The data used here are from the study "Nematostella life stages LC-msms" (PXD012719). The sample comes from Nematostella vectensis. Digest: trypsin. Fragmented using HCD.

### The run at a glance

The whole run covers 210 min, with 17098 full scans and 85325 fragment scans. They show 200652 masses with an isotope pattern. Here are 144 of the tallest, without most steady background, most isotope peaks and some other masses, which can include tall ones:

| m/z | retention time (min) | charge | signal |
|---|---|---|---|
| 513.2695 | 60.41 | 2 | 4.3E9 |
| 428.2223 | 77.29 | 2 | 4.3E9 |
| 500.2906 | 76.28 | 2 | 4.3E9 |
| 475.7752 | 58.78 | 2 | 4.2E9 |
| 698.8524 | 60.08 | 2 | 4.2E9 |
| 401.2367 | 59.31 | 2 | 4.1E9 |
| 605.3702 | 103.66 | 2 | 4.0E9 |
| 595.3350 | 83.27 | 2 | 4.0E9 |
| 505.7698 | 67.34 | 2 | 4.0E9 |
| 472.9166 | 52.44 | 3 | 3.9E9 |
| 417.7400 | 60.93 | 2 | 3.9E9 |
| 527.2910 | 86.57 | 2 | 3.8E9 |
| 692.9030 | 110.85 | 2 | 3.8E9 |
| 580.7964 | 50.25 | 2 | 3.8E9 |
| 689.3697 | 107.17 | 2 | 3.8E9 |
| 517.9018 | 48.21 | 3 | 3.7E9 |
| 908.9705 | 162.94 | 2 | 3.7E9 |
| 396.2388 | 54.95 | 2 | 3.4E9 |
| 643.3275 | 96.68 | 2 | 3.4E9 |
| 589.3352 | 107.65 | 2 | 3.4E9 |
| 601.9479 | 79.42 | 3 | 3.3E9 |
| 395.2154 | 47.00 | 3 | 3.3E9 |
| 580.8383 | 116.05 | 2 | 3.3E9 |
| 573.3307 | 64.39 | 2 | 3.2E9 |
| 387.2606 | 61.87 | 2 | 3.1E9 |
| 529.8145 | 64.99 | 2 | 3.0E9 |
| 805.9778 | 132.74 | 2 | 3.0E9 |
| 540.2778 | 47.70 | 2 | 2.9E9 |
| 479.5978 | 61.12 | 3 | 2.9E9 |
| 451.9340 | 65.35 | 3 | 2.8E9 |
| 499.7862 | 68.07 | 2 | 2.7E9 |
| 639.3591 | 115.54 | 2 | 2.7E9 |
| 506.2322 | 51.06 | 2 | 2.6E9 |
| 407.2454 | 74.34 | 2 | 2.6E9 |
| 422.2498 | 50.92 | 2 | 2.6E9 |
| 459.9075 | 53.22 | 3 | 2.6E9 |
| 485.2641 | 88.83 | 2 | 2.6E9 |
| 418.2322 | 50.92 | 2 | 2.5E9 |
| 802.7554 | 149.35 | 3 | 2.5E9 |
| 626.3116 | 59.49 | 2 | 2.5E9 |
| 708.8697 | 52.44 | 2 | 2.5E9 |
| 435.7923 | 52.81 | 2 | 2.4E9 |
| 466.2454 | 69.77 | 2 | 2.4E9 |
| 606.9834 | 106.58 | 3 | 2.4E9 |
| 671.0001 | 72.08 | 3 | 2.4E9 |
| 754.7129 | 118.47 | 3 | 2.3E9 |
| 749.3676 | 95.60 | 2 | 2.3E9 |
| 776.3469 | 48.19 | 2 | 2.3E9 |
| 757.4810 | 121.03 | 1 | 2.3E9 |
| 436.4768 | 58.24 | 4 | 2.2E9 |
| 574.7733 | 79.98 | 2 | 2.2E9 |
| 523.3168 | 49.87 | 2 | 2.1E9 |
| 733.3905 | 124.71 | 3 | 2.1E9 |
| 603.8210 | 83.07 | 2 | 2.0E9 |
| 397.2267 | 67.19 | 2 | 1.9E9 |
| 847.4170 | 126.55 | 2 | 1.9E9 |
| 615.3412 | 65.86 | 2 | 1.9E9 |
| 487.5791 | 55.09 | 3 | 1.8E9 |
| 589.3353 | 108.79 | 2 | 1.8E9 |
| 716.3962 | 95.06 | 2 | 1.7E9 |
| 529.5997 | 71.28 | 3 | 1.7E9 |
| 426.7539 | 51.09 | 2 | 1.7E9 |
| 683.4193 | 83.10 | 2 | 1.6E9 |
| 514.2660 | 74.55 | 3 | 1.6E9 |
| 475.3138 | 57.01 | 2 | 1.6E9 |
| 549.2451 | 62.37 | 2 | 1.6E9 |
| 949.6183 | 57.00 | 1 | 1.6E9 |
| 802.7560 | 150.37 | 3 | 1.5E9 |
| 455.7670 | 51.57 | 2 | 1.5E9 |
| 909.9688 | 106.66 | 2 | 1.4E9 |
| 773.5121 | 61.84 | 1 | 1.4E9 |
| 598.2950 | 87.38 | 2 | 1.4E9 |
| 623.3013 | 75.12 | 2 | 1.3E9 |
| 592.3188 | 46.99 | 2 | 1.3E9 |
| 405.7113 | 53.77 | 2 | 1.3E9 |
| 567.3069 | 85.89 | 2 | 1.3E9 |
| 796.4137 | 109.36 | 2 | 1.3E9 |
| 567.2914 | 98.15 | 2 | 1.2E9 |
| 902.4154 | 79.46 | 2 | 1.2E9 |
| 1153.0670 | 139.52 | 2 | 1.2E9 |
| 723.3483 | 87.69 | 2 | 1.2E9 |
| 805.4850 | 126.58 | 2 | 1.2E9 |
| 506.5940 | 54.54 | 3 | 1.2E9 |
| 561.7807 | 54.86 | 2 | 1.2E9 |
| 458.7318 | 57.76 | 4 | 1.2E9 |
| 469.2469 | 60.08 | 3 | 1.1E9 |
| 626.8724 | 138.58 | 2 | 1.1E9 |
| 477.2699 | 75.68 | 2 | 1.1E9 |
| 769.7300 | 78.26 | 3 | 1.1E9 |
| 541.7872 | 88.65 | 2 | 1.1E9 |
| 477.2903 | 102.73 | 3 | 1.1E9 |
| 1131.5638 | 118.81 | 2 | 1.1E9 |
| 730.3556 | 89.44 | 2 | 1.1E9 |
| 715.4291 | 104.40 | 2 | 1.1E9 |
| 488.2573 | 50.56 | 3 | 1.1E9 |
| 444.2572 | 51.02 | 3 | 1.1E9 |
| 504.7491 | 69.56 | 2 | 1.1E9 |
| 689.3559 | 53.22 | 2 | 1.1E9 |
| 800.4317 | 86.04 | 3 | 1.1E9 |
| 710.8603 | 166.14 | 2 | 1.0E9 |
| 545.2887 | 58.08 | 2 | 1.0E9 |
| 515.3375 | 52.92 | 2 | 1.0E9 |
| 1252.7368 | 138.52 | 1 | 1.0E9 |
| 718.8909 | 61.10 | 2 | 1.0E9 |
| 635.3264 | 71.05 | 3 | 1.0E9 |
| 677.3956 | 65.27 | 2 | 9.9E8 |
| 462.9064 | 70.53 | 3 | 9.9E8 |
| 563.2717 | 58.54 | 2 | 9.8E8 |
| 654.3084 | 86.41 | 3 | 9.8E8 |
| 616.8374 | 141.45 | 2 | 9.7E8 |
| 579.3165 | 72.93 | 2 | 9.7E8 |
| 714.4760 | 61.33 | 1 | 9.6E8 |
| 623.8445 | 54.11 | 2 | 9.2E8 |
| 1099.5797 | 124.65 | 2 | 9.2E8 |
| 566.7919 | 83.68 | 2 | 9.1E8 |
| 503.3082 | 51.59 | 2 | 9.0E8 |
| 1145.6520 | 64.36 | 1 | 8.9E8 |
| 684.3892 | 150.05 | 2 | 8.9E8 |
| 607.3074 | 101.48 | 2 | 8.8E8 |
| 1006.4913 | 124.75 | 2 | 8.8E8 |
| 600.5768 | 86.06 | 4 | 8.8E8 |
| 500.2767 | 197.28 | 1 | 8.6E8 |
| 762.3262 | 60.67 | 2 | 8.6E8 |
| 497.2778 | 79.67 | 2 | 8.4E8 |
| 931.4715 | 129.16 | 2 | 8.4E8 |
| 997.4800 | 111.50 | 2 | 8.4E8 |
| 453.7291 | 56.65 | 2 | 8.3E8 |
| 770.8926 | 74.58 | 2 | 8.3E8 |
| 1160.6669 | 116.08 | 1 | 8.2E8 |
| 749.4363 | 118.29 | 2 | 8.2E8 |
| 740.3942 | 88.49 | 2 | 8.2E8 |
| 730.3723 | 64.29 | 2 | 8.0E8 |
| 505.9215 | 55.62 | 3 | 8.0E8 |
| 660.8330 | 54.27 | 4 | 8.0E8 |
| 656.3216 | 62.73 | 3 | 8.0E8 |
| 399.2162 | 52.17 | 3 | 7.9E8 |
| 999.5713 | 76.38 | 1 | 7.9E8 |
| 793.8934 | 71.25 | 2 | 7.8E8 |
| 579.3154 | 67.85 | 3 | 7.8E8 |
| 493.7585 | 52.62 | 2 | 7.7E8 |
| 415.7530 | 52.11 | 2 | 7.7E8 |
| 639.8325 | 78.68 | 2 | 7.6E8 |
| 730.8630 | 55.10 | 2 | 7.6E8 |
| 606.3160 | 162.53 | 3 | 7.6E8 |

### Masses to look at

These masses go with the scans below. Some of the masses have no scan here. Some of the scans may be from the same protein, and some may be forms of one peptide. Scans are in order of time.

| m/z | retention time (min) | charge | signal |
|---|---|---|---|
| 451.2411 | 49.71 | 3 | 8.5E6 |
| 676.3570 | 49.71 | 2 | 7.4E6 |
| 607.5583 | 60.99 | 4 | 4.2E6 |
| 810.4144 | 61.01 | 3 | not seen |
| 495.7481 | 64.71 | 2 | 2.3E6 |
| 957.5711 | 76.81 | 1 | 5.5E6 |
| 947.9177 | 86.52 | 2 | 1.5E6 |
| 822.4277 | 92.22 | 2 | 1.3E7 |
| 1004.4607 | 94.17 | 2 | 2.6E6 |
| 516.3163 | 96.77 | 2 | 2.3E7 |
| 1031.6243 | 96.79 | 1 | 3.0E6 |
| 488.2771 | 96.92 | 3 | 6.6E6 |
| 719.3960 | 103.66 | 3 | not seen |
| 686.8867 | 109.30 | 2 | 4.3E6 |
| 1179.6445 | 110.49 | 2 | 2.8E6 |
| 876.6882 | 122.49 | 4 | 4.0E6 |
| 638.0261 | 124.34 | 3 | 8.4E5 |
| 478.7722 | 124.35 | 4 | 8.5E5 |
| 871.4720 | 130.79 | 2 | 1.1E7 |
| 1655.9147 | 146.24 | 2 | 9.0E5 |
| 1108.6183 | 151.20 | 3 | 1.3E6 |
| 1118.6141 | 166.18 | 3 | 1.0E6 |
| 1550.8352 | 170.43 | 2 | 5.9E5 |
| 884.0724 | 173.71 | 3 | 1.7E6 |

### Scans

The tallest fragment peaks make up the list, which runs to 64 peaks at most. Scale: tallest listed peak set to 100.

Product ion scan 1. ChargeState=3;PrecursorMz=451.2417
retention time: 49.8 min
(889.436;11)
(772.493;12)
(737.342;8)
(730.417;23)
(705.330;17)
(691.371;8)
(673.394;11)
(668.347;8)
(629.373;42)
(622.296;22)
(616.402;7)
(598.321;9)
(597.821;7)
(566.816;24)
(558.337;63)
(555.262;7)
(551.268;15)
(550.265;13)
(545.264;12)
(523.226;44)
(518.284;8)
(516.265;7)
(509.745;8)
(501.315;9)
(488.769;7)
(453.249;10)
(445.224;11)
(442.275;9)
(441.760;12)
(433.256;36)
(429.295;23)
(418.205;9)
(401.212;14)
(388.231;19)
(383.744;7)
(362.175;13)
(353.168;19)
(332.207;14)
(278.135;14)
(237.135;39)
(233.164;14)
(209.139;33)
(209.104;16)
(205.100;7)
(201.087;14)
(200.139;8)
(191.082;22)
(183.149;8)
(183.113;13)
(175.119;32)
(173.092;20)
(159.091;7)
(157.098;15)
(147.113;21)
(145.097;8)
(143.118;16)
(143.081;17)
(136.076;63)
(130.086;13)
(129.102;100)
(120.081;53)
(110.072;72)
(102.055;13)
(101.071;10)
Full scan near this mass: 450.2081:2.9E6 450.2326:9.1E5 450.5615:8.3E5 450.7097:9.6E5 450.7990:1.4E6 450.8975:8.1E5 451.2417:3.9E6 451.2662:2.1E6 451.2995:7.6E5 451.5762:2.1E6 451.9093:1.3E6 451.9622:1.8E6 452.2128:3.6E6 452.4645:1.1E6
Interpreted peaks: y1 at 175.119, y3 at 388.231, y4 at 501.315, y5 at 558.337, y6 at 629.373, y7 at 730.417, b2 at 209.104, b5 at 523.226, b6 at 622.296, b7^2+ at 362.175, b7-H2O at 705.330, b7-H2O^2+ at 353.168, Imm-Q at 101.071, Imm-E at 102.055, Imm-H at 110.072
Call: HAQGEVTAGINVR
Confidence in the match: high
Source protein: T-complex protein 1 subunit delta (NEMVEDRAFT_v1g176357, A7T288)

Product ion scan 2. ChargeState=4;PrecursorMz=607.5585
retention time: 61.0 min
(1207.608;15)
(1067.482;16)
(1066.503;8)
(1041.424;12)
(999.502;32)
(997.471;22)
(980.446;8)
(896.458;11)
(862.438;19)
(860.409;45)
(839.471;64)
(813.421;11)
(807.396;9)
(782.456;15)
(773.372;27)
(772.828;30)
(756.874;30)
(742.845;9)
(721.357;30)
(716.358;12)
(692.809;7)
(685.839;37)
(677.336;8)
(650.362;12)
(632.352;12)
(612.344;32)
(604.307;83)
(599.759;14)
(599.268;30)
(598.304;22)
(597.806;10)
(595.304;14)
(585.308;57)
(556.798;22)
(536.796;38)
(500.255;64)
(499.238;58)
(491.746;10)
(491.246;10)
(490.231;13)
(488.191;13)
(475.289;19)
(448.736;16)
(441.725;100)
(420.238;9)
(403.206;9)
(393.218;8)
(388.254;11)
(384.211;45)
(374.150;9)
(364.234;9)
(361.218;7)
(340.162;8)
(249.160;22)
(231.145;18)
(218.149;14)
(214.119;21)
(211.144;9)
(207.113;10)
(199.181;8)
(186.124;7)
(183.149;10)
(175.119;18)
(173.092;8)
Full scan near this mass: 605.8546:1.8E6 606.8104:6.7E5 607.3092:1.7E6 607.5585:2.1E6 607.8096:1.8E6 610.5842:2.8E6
Interpreted peaks: y1 at 175.119, y3 at 361.218, y6 at 716.358, y7 at 773.372, y8 at 860.409, y9 at 997.471, y9^2+ at 499.238, y11 at 1207.608, y11^2+ at 604.307, y11^3+ at 403.206, y12^2+ at 685.839, y13^2+ at 721.357, y14^2+ at 756.874, y15^2+ at 807.396, b3 at 364.234, b6 at 650.362, b7 at 813.421, y9-NH3 at 980.446, y9-H2O^2+ at 490.231, y11-H2O^2+ at 595.304, b6-H2O at 632.352, b8-H2O at 896.458, b8-H2O^2+ at 448.736, a2 at 199.181
Call: LIHQGTYTAAYPLHSGPEEVSR as its M+1 isotope
Confidence in the match: high
Source protein: Anoctamin (NEMVEDRAFT_v1g30680, A7RKU9)

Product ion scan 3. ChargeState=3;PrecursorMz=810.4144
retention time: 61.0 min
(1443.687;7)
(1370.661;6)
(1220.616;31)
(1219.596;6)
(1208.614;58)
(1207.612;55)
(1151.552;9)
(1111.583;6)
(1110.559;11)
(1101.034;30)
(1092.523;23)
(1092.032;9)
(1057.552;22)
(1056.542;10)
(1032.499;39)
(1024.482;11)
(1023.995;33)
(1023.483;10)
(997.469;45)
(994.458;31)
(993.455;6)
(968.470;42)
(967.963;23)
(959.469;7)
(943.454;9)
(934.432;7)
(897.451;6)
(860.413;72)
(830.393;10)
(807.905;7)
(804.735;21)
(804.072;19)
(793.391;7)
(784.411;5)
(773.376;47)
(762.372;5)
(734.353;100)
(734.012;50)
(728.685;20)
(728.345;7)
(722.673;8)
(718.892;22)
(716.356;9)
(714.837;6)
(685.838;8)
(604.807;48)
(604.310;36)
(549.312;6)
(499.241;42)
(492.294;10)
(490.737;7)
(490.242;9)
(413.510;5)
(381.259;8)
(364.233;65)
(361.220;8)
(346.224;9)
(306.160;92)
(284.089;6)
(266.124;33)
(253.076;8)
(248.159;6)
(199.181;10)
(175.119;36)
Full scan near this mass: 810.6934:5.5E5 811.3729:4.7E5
Interpreted peaks: y1 at 175.119, y3 at 361.220, y6 at 716.356, y7 at 773.376, y8 at 860.413, y9 at 997.469, y9^2+ at 499.241, y10 at 1110.559, y11 at 1207.612, y11^2+ at 604.310, y12 at 1370.661, y12^2+ at 685.838, y18^2+ at 967.963, b3 at 364.233, b4 at 492.294, b5 at 549.312, b10 at 1056.542, b11 at 1219.596, y9-H2O^2+ at 490.242, y10-H2O at 1092.523, y18-NH3^2+ at 959.469, y19-NH3^2+ at 1023.483, b3-H2O at 346.224, b8-NH3 at 897.451, b9-NH3 at 968.470, b19-H2O^2+ at 1024.482, a2 at 199.181, internal HQ at 266.124, y11^2+ M+1 at 604.807, b10 M+1 at 1057.552, y11 M+1 at 1208.614
Call: LIHQGTYTAAYPLHSGPEEVSR as its M+3 isotope
Confidence in the match: high
Source protein: Anoctamin (NEMVEDRAFT_v1g30680, A7RKU9)

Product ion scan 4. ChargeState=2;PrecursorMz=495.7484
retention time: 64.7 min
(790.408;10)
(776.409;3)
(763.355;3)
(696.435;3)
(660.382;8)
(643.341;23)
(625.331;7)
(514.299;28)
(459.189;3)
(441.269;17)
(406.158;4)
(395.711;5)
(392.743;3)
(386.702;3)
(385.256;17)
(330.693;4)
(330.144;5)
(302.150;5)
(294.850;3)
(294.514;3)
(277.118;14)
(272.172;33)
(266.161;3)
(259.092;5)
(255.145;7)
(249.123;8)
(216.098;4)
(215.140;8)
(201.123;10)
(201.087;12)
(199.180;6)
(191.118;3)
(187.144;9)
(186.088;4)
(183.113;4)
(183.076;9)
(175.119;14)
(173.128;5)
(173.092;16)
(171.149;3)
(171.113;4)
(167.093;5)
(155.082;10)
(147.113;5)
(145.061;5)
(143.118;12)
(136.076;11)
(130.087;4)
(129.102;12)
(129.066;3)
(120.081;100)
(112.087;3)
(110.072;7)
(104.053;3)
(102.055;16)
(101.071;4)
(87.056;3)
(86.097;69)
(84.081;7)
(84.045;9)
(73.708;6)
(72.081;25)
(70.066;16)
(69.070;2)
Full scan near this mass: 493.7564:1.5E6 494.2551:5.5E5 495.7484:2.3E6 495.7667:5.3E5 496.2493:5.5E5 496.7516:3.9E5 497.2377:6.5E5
Interpreted peaks: y1 at 175.119, y2 at 272.172, y3 at 385.256, y4 at 514.299, y5 at 643.341, y6 at 790.408, y6^2+ at 395.711, b2 at 201.087, y2-NH3 at 255.145, y5-H2O at 625.331, y6-H2O^2+ at 386.702, b2-H2O at 183.076, b3-H2O at 330.144, b4-H2O at 459.189, a1 at 102.055, a2 at 173.092, internal FE-CO at 249.123, internal EE at 259.092, internal FE at 277.118, internal FEE at 406.158, Imm-P at 70.066, Imm-E-H2O at 84.045, Imm-L/I at 86.097, Imm-R-NH3 at 112.087, Imm-F at 120.081
Call: EAFEEIPR
Confidence in the match: high
Source protein: Anoctamin (NEMVEDRAFT_v1g30680, A7RKU9)

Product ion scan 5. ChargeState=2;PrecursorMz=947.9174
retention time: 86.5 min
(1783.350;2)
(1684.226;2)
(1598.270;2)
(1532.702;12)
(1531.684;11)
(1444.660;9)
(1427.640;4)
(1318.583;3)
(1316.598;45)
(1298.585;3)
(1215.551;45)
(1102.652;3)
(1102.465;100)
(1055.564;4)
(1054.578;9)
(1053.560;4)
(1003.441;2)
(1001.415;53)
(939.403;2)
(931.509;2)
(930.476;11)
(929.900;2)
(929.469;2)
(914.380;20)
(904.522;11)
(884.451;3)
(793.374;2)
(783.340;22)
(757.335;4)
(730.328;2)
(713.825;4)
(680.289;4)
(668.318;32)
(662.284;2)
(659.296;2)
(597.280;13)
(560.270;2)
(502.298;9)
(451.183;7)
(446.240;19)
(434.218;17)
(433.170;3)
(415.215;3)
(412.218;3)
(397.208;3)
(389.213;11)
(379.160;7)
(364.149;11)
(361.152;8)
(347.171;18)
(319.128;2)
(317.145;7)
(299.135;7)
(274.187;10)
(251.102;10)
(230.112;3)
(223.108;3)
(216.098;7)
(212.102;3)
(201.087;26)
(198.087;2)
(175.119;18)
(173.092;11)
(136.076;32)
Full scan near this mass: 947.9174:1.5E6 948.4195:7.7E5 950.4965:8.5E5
Interpreted peaks: y1 at 175.119, y2 at 274.187, y3 at 434.218, y4 at 597.280, y5 at 668.318, y6 at 783.340, y7 at 914.380, y8 at 1001.415, y9 at 1102.465, y10 at 1215.551, y11 at 1316.598, y12 at 1444.660, y13 at 1531.684, b2 at 201.087, b3 at 364.149, b4 at 451.183, b6 at 680.289, b7 at 793.374, y11-H2O at 1298.585, y12-NH3 at 1427.640, y12-H2O^2+ at 713.825, y13-H2O^2+ at 757.335, b4-H2O at 433.170, b6-H2O at 662.284, a2 at 173.092, prec-NH3^2+ at 939.403, internal SQ-H2O at 198.087, internal QT-H2O at 212.102, internal SQ at 216.098, internal YS-CO at 223.108, internal QT at 230.112, internal YS at 251.102, internal SQT-H2O at 299.135, internal SQT at 317.145, internal YSQ-H2O at 361.152, internal YSQ at 379.160, Imm-Y at 136.076
Call: AEYSQTLTSMDAYC[Carbamidomethyl]VR
Confidence in the match: high
Source protein: T-complex protein 1 subunit delta (NEMVEDRAFT_v1g176357, A7T288)

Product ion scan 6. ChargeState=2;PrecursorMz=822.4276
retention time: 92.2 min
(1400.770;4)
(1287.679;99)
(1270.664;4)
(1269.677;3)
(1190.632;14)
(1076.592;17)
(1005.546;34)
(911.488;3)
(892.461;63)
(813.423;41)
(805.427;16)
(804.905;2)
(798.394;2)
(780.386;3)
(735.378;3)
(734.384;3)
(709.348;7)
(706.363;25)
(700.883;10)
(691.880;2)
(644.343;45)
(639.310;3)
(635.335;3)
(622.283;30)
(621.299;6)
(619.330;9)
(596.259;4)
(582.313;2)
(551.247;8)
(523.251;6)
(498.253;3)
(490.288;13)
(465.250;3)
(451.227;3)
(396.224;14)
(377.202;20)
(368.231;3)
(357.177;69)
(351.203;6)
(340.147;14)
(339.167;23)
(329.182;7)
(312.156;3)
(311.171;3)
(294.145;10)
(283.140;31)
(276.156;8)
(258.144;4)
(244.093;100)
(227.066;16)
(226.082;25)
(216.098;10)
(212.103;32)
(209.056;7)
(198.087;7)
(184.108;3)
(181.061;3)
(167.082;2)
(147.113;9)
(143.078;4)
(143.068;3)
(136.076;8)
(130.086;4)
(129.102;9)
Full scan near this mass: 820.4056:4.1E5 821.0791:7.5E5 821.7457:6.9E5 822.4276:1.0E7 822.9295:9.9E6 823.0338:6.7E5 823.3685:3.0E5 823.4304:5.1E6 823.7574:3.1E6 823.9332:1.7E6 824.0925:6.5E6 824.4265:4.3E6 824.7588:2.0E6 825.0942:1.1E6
Interpreted peaks: y1 at 147.113, y2 at 276.156, y3 at 377.202, y4 at 490.288, y5 at 619.330, y6 at 706.363, y7 at 805.427, y8 at 892.461, y9 at 1005.546, y10 at 1076.592, y11 at 1190.632, y12 at 1287.679, y12^2+ at 644.343, y13 at 1400.770, y13^2+ at 700.883, b2 at 244.093, b3 at 357.177, b6 at 639.310, y1-H2O at 129.102, y1-NH3 at 130.086, y2-H2O at 258.144, y12-H2O at 1269.677, y12-NH3 at 1270.664, y12-H2O^2+ at 635.335, y13-H2O^2+ at 691.880, b2-H2O at 226.082, b2-NH3 at 227.066, b3-H2O at 339.167, b3-NH3 at 340.147, b5-NH3 at 551.247, b6-H2O at 621.299, b6-NH3 at 622.283, b7-H2O at 734.384, a2 at 216.098, a3 at 329.182, prec-H2O^2+ at 813.423, internal PN-CO at 184.108, internal PN at 212.103, internal PNA at 283.140, internal LPNA at 396.224
Call: QDLPNALSVSEITEK
Confidence in the match: high
Source protein: ADP-ribosylation factor 4 (NEMVEDRAFT_v1g238733, A7RJE1)

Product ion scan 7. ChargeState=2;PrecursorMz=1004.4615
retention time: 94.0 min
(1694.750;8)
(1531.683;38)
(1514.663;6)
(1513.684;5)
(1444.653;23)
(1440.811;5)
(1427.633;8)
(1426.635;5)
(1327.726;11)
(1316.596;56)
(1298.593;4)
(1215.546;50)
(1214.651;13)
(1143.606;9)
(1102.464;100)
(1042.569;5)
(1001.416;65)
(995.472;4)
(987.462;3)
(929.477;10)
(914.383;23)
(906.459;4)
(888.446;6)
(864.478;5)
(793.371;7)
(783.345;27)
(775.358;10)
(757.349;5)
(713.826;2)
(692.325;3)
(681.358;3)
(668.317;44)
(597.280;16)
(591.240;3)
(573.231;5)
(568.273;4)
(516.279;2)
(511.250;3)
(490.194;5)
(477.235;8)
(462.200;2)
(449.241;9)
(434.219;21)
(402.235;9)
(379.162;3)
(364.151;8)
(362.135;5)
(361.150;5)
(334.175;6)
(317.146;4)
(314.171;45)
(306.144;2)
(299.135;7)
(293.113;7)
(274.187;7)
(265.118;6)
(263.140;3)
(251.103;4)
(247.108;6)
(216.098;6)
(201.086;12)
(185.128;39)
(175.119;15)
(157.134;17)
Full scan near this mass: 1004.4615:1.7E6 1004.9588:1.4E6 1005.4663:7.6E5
Relative to scan 5, the neutral mass is about 113.09 Da heavier. The peaks in common include that scan's y6, y7, y8, y9, y10, y11, y12 and y13. Moved by the same mass: scan 5's b2 to 314.171 (b3 here), b3 to 477.235 (b4 here), b6 to 793.371 (b7 here), b7 to 906.459 (b8 here).
Interpreted peaks: y1 at 175.119, y2 at 274.187, y3 at 434.219, y4 at 597.280, y5 at 668.317, y6 at 783.345, y7 at 914.383, y8 at 1001.416, y9 at 1102.464, y10 at 1215.546, y11 at 1316.596, y12 at 1444.653, y13 at 1531.683, y14 at 1694.750, b2 at 185.128, b3 at 314.171, b4 at 477.235, b6 at 692.325, b7 at 793.371, b8 at 906.459, y11-H2O at 1298.593, y12-H2O at 1426.635, y12-NH3 at 1427.633, y12-H2O^2+ at 713.826, y13-H2O at 1513.684, y13-NH3 at 1514.663, y13-H2O^2+ at 757.349, b7-H2O at 775.358, b8-H2O at 888.446, a2 at 157.134, a4 at 449.241, internal AE at 201.086, internal SQ at 216.098, internal YS at 251.103, internal EY-CO at 265.118, internal EY at 293.113, internal SQT-H2O at 299.135, internal SQT at 317.146, internal YSQ-H2O at 361.150, internal AEY at 364.151, internal YSQ at 379.162
Call: LAEYSQTLTSMDAYC[Carbamidomethyl]VR
Confidence in the match: high
Source protein: T-complex protein 1 subunit delta (NEMVEDRAFT_v1g176357, A7T288)
Further peaks fit a co-eluting peptide: YVAAYLLATLGNNKNPSAK (2+, m/z 1004.54): b2 at 263.140, b3 at 334.175, y4 at 402.235, y5 at 516.279, b5 at 568.273, b6 at 681.358, y9 at 929.477, y10 at 1042.569, y11 at 1143.606, y12 at 1214.651, y13 at 1327.726, y14 at 1440.811

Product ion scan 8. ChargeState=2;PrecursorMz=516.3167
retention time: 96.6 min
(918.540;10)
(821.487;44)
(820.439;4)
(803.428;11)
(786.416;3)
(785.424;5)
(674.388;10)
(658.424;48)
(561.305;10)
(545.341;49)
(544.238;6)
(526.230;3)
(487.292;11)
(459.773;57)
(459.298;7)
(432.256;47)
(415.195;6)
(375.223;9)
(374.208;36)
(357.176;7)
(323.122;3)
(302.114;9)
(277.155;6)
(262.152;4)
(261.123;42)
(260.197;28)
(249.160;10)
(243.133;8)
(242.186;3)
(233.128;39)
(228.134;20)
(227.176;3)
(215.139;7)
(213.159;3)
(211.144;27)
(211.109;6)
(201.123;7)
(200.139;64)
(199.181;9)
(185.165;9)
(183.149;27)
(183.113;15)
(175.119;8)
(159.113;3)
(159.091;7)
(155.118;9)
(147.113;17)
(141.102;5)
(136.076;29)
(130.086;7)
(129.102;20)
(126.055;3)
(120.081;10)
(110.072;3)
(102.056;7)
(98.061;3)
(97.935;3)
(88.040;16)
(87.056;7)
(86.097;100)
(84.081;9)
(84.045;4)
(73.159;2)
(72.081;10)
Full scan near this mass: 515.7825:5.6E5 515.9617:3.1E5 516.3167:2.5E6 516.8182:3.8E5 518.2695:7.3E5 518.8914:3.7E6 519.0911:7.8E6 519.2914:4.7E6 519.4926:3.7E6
Interpreted peaks: y1 at 175.119, y2 at 262.152, y4 at 432.256, y5 at 545.341, y6 at 658.424, y7 at 821.487, y8 at 918.540, y8^2+ at 459.773, b2 at 211.144, b3 at 374.208, b4 at 487.292, a2 at 183.149, a4 at 459.298, internal LS-H2O at 183.113, internal LI-CO at 199.181, internal LS at 201.123, internal LI at 227.176, internal PY-CO at 233.128, internal YL-CO at 249.160, internal PY at 261.123, internal YL at 277.155, Imm-L/I at 86.097, Imm-Y at 136.076
Call: LPYLIGLSR
Confidence in the match: high
Source protein: Uncharacterized protein (NEMVEDRAFT_v1g175175, A7SWZ6)

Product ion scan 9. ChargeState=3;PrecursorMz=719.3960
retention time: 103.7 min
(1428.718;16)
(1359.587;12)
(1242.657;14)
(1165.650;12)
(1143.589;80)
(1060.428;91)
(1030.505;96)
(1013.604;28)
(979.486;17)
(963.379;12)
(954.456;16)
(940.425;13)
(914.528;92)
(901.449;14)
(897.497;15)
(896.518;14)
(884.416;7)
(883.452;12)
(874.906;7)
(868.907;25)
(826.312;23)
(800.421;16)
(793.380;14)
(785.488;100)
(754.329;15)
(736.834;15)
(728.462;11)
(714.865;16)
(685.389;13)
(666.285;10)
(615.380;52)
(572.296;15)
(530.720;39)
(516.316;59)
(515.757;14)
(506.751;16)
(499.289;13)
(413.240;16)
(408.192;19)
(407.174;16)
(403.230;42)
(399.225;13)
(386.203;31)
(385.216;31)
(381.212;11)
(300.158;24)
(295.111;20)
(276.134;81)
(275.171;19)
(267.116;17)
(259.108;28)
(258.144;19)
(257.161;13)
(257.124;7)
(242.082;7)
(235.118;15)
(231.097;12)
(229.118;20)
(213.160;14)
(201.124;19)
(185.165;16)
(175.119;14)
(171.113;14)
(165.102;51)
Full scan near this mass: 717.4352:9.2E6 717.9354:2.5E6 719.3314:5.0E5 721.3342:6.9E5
Interpreted peaks: y2 at 275.171, y3 at 403.230, y4 at 516.316, y5 at 615.380, y6 at 728.462, y7 at 785.488, y8 at 914.528, y9 at 1013.604, b7 at 685.389, b8 at 800.421, b9 at 901.449, b10 at 1030.505, b10^2+ at 515.757, b11 at 1143.589, b11^2+ at 572.296, b12 at 1242.657, b14 at 1428.718, b14^2+ at 714.865, y2-H2O at 257.161, y2-NH3 at 258.144, y3-NH3 at 386.203, y4-NH3 at 499.289, y8-H2O at 896.518, y8-NH3 at 897.497, b9-H2O at 883.452, b10-H2O^2+ at 506.751, internal LG at 171.113, internal LV-CO at 185.165, internal TV at 201.124, internal LV at 213.160, internal VE at 229.118, internal TE at 231.097, internal QQ at 257.124, internal EGL at 300.158, internal LVEG at 399.225
Call: KLGGTVEDTELVEGLVLQQK
Confidence in the match: high
Source protein: T-complex protein 1 subunit delta (NEMVEDRAFT_v1g176357, A7T288)

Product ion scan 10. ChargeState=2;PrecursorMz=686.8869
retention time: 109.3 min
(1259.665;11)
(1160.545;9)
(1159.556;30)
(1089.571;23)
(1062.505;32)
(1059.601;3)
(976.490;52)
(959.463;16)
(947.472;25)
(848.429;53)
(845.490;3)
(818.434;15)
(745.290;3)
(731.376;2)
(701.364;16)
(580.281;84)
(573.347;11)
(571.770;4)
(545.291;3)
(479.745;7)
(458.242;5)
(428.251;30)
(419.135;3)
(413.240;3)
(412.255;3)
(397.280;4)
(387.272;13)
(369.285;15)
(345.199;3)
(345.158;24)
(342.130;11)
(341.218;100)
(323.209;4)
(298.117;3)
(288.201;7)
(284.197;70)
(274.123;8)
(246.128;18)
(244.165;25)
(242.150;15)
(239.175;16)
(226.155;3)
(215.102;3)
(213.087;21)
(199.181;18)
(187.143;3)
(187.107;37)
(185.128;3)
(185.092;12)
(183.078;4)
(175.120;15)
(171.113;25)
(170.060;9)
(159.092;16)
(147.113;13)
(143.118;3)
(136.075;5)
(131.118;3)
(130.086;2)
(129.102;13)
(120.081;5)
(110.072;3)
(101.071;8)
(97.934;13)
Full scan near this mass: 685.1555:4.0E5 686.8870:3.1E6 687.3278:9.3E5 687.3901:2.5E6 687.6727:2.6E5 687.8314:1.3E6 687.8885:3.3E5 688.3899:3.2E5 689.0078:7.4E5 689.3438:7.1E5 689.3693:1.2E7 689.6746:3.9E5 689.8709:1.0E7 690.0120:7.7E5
Interpreted peaks: y1 at 147.113, y2 at 244.165, y3 at 341.218, y4 at 428.251, y6 at 701.364, y7 at 848.429, y8 at 976.490, y9 at 1089.571, y9^2+ at 545.291, b2 at 171.113, b3 at 284.197, b4 at 397.280, y1-H2O at 129.102, y1-NH3 at 130.086, y2-H2O at 226.155, y3-H2O at 323.209, y8-NH3 at 959.463, y8-H2O^2+ at 479.745, a2 at 143.118, a4 at 369.285, internal SP at 185.092, internal LQ at 242.150, internal C[Carbamidomethyl]I-CO at 246.128, internal C[Carbamidomethyl]I at 274.123, internal GLLQ at 412.255, Imm-Q at 101.071, Imm-F at 120.081
Call: IGLLQFC[Carbamidomethyl]ISPPK
Confidence in the match: high
Source protein: T-complex protein 1 subunit delta (NEMVEDRAFT_v1g176357, A7T288)

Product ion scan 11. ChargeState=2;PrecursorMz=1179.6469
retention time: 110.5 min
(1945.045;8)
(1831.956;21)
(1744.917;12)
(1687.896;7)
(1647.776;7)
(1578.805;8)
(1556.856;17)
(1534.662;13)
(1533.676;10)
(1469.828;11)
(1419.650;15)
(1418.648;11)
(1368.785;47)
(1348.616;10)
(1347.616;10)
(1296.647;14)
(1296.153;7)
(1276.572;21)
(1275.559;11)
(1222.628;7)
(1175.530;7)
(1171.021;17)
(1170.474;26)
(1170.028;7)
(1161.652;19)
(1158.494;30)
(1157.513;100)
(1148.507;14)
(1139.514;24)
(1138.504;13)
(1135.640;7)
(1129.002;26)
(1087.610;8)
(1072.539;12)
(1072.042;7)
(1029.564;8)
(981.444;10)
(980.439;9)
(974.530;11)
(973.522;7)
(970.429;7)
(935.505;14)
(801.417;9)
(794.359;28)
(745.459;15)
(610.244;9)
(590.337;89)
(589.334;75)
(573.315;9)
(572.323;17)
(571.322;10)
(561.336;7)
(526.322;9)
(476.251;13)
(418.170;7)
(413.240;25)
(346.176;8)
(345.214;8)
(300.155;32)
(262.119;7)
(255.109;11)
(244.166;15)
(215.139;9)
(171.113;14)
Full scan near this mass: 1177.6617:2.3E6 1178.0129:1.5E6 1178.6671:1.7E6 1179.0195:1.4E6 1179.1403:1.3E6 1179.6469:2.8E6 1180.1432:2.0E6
Interpreted peaks: y6 at 745.459, y8 at 974.530, y9 at 1087.610, y12 at 1368.785, y13 at 1469.828, y14 at 1556.856, y15 at 1687.896, y16 at 1744.917, y17 at 1831.956, y18 at 1945.045, y19^2+ at 1029.564, b2 at 171.113, b3 at 300.155, b4 at 413.240, b5 at 526.322, b8 at 801.417, y5-NH3 at 572.323
Call: AVEILSGMSTPLALNDRESLLK as its M+1 isotope
Confidence in the match: high
Source protein: T-complex protein 1 subunit delta (NEMVEDRAFT_v1g176357, A7T288)

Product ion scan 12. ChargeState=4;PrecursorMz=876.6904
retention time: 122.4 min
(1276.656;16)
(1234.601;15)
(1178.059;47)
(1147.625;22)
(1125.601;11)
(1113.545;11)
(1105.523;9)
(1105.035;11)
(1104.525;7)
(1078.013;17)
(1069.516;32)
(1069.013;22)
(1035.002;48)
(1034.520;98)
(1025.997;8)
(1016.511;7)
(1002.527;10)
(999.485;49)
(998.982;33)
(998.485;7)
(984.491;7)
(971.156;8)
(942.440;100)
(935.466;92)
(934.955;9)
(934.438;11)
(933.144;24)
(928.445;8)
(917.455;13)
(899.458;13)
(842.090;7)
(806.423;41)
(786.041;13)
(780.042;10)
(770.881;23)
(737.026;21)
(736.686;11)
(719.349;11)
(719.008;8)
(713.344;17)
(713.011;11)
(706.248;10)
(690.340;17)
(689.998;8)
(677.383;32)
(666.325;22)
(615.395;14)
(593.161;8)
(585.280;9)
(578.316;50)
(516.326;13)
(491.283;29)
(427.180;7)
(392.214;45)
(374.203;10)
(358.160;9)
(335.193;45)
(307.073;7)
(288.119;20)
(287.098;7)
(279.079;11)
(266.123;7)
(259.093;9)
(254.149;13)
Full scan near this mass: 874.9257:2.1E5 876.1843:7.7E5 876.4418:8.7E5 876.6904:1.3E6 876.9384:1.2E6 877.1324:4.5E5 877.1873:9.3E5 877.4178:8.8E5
Interpreted peaks: y3 at 335.193, y4 at 392.214, y5 at 491.283, y6 at 578.316, y7 at 677.383, y8 at 806.423, y9 at 935.466, y11 at 1147.625, y12 at 1276.656, b14^2+ at 770.881, b17^2+ at 942.440, b18^2+ at 998.982, b18^3+ at 666.325, b19^3+ at 689.998, b20^2+ at 1078.013, b20^3+ at 719.008, b21^2+ at 1113.545, b22^2+ at 1178.059, b23^2+ at 1234.601, y4-H2O at 374.203, y9-H2O at 917.455, b19-NH3^2+ at 1025.997, b20-H2O^2+ at 1069.013, b20-NH3^2+ at 1069.516, b21-H2O^2+ at 1104.525, b21-NH3^2+ at 1105.035, internal EE at 259.093, internal SAE at 288.119, internal VEE at 358.160, b20^3+ M+1 at 719.349, b18^2+ M+1 at 999.485
Call: SIGC[Carbamidomethyl]KPIASLDHFNPDMLASAELVEEVSVGTSK as its M+2 isotope
Confidence in the match: fairly high
Source protein: T-complex protein 1 subunit delta (NEMVEDRAFT_v1g176357, A7T288)

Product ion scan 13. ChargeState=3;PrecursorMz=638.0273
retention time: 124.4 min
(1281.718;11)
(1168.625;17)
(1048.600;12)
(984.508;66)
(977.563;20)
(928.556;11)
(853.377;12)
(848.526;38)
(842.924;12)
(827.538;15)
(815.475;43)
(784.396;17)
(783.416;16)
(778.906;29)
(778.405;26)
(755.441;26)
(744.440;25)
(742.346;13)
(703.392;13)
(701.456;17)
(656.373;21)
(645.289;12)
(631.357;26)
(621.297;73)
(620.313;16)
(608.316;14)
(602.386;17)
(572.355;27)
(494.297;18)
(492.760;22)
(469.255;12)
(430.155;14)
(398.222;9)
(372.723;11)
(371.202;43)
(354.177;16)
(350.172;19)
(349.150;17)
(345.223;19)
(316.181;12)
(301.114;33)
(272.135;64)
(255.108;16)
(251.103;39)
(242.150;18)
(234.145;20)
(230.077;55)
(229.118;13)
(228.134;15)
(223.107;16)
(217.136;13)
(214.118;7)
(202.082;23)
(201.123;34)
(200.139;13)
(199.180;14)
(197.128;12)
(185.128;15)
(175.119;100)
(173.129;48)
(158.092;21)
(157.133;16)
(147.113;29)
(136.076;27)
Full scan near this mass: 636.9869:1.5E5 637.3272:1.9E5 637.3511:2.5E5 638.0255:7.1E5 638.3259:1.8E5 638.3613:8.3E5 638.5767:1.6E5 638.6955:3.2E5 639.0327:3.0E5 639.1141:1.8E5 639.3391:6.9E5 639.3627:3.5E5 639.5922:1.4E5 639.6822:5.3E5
Interpreted peaks: y1 at 147.113, y2 at 234.145, y4 at 494.297, y5 at 631.357, y5^2+ at 316.181, y6 at 744.440, y6^2+ at 372.723, y7 at 815.475, y8 at 928.556, b2 at 201.123, b6 at 656.373, b7 at 755.441, b9 at 984.508, b9^2+ at 492.760, b11 at 1168.625, b12 at 1281.718, a2 at 173.129, internal ALHF at 469.255
Call: SILRDAVNDLALHFLSK
Confidence in the match: high
Source protein: T-complex protein 1 subunit delta (NEMVEDRAFT_v1g176357, A7T288)

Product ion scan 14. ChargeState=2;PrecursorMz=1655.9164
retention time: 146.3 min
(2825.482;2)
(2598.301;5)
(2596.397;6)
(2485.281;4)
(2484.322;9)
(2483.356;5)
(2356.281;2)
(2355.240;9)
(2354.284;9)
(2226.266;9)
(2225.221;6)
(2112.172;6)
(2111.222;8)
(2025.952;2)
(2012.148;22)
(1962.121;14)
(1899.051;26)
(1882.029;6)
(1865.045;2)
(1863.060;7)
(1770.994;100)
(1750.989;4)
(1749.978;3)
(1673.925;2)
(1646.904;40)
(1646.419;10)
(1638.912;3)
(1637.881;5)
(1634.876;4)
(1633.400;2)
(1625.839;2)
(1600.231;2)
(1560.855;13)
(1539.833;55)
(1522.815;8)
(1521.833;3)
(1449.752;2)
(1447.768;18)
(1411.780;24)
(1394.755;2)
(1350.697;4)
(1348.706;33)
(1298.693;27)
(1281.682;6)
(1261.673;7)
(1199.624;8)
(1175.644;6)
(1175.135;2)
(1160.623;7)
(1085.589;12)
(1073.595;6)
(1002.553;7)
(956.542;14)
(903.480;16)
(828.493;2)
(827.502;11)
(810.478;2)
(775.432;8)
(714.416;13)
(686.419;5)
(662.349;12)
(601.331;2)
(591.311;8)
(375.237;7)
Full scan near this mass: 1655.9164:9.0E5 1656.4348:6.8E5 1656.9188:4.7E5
Interpreted peaks: y3 at 375.237, y5 at 591.311, y6 at 662.349, y7 at 775.432, y8 at 903.480, y9 at 1002.553, y10 at 1073.595, y11 at 1160.623, y12 at 1261.673, y13 at 1348.706, y14 at 1447.768, y15 at 1560.855, y16 at 1673.925, y17 at 1770.994, y18 at 1899.051, y19 at 2012.148, y20 at 2111.222, y21 at 2225.221, y22 at 2354.284, y23 at 2483.356, y24 at 2596.397, b6 at 601.331, b7 at 714.416, b8 at 827.502, b9 at 956.542, b10 at 1085.589, b11 at 1199.624, b12 at 1298.693, b13 at 1411.780, b14 at 1539.833, b16 at 1749.978, b17 at 1863.060, b18 at 1962.121, y18-NH3 at 1882.029, b8-NH3 at 810.478, b12-NH3 at 1281.682, b13-NH3 at 1394.755, b14-H2O at 1521.833, b14-NH3 at 1522.815, a7 at 686.419, prec-H2O^2+ at 1646.419, prec-NH3^2+ at 1646.904, b16 M+1 at 1750.989
Call: KGTVTNILEENVLQPLLVSTSAVQLASETVR as its M+1 isotope
Confidence in the match: high
Source protein: T-complex protein 1 subunit delta (NEMVEDRAFT_v1g176357, A7T288)

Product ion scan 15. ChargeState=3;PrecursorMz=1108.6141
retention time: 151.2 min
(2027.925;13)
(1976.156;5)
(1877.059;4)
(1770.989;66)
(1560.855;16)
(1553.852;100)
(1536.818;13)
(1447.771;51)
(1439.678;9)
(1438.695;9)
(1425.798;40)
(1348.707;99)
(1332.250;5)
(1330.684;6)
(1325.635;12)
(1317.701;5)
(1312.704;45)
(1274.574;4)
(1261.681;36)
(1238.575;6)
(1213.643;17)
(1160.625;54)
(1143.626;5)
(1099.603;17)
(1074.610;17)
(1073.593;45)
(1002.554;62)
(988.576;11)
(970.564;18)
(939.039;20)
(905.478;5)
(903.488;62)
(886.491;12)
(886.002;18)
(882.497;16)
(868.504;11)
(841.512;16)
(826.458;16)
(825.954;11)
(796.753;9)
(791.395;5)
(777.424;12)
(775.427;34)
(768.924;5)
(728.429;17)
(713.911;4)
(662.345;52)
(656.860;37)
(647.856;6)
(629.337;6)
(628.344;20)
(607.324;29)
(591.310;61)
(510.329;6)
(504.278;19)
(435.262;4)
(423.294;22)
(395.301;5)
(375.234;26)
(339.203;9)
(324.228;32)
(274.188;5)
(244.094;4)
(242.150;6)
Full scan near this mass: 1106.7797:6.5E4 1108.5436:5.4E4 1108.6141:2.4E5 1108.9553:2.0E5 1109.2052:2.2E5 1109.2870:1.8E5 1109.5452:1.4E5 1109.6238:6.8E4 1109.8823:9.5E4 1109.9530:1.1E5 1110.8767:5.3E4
Interpreted peaks: y2 at 274.188, y3 at 375.234, y4 at 504.278, y5 at 591.310, y6 at 662.345, y7 at 775.427, y8 at 903.488, y9 at 1002.554, y10 at 1073.593, y11 at 1160.625, y12 at 1261.681, y13 at 1348.707, y14 at 1447.771, y15 at 1560.855, y17 at 1770.989, y17^2+ at 886.002, b7 at 728.429, b8 at 841.512, b9 at 970.564, b10 at 1099.603, b11 at 1213.643, b11^2+ at 607.324, b12 at 1312.704, b12^2+ at 656.860, b13 at 1425.798, b14 at 1553.852, b14^2+ at 777.424, b15^2+ at 825.954, b16^2+ at 882.497, b17 at 1877.059, b17^2+ at 939.039, b18 at 1976.156, b18^2+ at 988.576, y13-H2O at 1330.684, b5-H2O^2+ at 242.150, b12-H2O^2+ at 647.856, b14-NH3 at 1536.818, b14-NH3^2+ at 768.924, internal EN at 244.094, internal PLL at 324.228, internal LQP at 339.203, internal PLLV at 423.294, internal PLLVS at 510.329, b15^2+ M+1 at 826.458
Call: K[Methyl]GTVTNILEENVLQPLLVSTSAVQLASETVR
Confidence in the match: medium
Source protein: T-complex protein 1 subunit delta (NEMVEDRAFT_v1g176357, A7T288), if the peptide is right

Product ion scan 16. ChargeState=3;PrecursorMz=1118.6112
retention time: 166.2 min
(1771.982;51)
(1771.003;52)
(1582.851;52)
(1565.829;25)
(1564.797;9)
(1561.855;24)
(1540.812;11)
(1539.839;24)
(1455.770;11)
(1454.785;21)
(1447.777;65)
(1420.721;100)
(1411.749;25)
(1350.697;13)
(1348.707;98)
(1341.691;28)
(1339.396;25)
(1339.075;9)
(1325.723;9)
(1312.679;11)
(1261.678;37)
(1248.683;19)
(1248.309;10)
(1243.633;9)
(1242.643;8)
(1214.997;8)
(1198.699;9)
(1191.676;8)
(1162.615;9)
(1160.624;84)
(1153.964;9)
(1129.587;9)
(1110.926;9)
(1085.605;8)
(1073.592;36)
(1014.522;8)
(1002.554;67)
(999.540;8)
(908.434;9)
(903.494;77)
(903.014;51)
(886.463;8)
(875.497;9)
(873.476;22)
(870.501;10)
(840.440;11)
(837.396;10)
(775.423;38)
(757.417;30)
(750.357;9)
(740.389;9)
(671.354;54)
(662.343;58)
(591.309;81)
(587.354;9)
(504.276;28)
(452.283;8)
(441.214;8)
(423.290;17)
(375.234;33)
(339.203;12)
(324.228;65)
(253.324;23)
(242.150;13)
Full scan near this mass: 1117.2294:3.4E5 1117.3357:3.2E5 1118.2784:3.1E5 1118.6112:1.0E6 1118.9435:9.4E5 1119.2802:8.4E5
Interpreted peaks: y3 at 375.234, y4 at 504.276, y5 at 591.309, y6 at 662.343, y7 at 775.423, y8 at 903.494, y9 at 1002.554, y10 at 1073.592, y11 at 1160.624, y12 at 1261.678, y13 at 1348.707, y14 at 1447.777, y17 at 1771.003, b10 at 1129.587, b11 at 1243.633, b13 at 1455.770, b29^2+ at 1540.812, y7-H2O at 757.417, y8-NH3 at 886.463, b14-H2O at 1565.829, internal LQ at 242.150, internal PLL at 324.228, internal LQP at 339.203, internal LQPL at 452.283
Call: KGTVTNILE[Carboxy]ENVLQPLLVSTSAVQLASETVR
Confidence in the match: very low
Also possible: KGTVTNILEE[Carboxy]NVLQPLLVSTSAVQLASETVR, very low
Same sequence; the site is what is uncertain.
Source protein: T-complex protein 1 subunit delta (NEMVEDRAFT_v1g176357, A7T288), if the peptide is right

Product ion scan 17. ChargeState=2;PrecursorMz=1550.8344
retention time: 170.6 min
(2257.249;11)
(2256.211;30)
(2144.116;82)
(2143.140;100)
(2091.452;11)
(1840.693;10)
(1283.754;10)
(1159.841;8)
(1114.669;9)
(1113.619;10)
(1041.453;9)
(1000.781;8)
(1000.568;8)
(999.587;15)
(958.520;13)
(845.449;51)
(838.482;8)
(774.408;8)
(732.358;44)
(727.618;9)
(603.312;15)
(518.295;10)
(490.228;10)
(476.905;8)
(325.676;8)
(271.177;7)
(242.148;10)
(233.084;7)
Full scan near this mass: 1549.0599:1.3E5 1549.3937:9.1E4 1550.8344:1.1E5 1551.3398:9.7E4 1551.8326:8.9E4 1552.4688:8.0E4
Interpreted peaks: y4 at 518.295, y9 at 999.587, y10 at 1113.619, y12 at 1283.754, y20 at 2143.140, y21 at 2256.211, b5 at 490.228, b6 at 603.312, b7 at 732.358, b8 at 845.449, b9 at 958.520, y2-NH3 at 271.177, internal AGL at 242.148
Call: AFAEALEIIPYTLAENAGLNPIATVTELR
Confidence in the match: fairly high
Source protein: T-complex protein 1 subunit delta (NEMVEDRAFT_v1g176357, A7T288)

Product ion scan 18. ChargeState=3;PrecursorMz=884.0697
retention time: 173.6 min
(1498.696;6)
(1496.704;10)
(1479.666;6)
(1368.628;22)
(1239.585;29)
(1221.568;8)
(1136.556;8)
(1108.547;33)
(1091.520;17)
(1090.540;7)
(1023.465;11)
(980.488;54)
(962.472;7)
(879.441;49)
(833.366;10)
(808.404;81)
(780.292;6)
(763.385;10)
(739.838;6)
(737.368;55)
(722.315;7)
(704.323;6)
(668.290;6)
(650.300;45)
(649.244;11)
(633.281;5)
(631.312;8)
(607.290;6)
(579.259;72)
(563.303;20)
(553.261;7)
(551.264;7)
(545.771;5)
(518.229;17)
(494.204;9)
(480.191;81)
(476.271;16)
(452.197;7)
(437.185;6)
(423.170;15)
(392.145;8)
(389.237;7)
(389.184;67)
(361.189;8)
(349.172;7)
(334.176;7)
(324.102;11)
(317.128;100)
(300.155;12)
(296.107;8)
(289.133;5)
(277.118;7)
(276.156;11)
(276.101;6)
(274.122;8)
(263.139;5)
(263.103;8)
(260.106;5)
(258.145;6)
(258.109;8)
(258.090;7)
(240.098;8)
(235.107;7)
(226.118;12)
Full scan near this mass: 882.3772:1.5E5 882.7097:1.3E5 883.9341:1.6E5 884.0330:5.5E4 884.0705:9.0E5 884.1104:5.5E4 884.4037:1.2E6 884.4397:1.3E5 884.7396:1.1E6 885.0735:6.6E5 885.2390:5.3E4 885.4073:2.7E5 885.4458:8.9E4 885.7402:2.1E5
Interpreted peaks: no assignments
Call: none found

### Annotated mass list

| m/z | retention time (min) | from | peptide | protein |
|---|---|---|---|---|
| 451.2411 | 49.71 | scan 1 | HAQGEVTAGINVR | T-complex protein 1 subunit delta (A7T288) |
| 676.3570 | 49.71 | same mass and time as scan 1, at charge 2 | HAQGEVTAGINVR | T-complex protein 1 subunit delta (A7T288) |
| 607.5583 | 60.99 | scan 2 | LIHQGTYTAAYPLHSGPEEVSR as its M+1 isotope | Anoctamin (A7RKU9) |
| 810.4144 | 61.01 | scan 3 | LIHQGTYTAAYPLHSGPEEVSR as its M+3 isotope | Anoctamin (A7RKU9) |
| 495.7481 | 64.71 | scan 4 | EAFEEIPR | Anoctamin (A7RKU9) |
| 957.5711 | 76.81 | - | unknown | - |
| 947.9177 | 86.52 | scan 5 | AEYSQTLTSMDAYC[Carbamidomethyl]VR | T-complex protein 1 subunit delta (A7T288) |
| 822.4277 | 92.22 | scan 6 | QDLPNALSVSEITEK | ADP-ribosylation factor 4 (A7RJE1) |
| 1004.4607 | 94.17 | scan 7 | LAEYSQTLTSMDAYC[Carbamidomethyl]VR | T-complex protein 1 subunit delta (A7T288) |
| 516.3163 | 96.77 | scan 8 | LPYLIGLSR | Uncharacterized protein (A7SWZ6) |
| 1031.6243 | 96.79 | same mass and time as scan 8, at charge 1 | LPYLIGLSR | Uncharacterized protein (A7SWZ6) |
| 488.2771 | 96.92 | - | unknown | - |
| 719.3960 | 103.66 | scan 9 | KLGGTVEDTELVEGLVLQQK | T-complex protein 1 subunit delta (A7T288) |
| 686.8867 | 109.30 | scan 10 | IGLLQFC[Carbamidomethyl]ISPPK | T-complex protein 1 subunit delta (A7T288) |
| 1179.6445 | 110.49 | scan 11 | AVEILSGMSTPLALNDRESLLK as its M+1 isotope | T-complex protein 1 subunit delta (A7T288) |
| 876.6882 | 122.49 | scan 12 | SIGC[Carbamidomethyl]KPIASLDHFNPDMLASAELVEEVSVGTSK as its M+2 isotope | T-complex protein 1 subunit delta (A7T288) |
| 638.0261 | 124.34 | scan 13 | SILRDAVNDLALHFLSK | T-complex protein 1 subunit delta (A7T288) |
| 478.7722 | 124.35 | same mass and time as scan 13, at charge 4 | SILRDAVNDLALHFLSK | T-complex protein 1 subunit delta (A7T288) |
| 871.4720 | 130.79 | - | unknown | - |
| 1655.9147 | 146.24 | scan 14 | KGTVTNILEENVLQPLLVSTSAVQLASETVR as its M+1 isotope | T-complex protein 1 subunit delta (A7T288) |
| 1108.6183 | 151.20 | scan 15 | K[Methyl]GTVTNILEENVLQPLLVSTSAVQLASETVR (uncertain) | T-complex protein 1 subunit delta (A7T288), if the peptide is right |
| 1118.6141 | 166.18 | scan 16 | KGTVTNILE[Carboxy]ENVLQPLLVSTSAVQLASETVR (only a guess) | T-complex protein 1 subunit delta (A7T288), if the peptide is right |
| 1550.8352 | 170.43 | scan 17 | AFAEALEIIPYTLAENAGLNPIATVTELR | T-complex protein 1 subunit delta (A7T288) |
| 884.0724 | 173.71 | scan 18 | unknown | - |

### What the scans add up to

- Scans 1, 5, 7, 9, 10, 11, 12, 13, 14 and 17: 10 peptides of T-complex protein 1 subunit delta (NEMVEDRAFT_v1g176357, A7T288). These scans cover residues 90-111, 159-178, 194-205, 251-267, 287-319, 383-428 and 431-474 of its 486 residues. Scans 15 and 16 may belong here too.
- Scans 2, 3 and 4: 2 peptides of Anoctamin (NEMVEDRAFT_v1g30680, A7RKU9). These scans cover residues 176-197 and 576-583 of its 808 residues.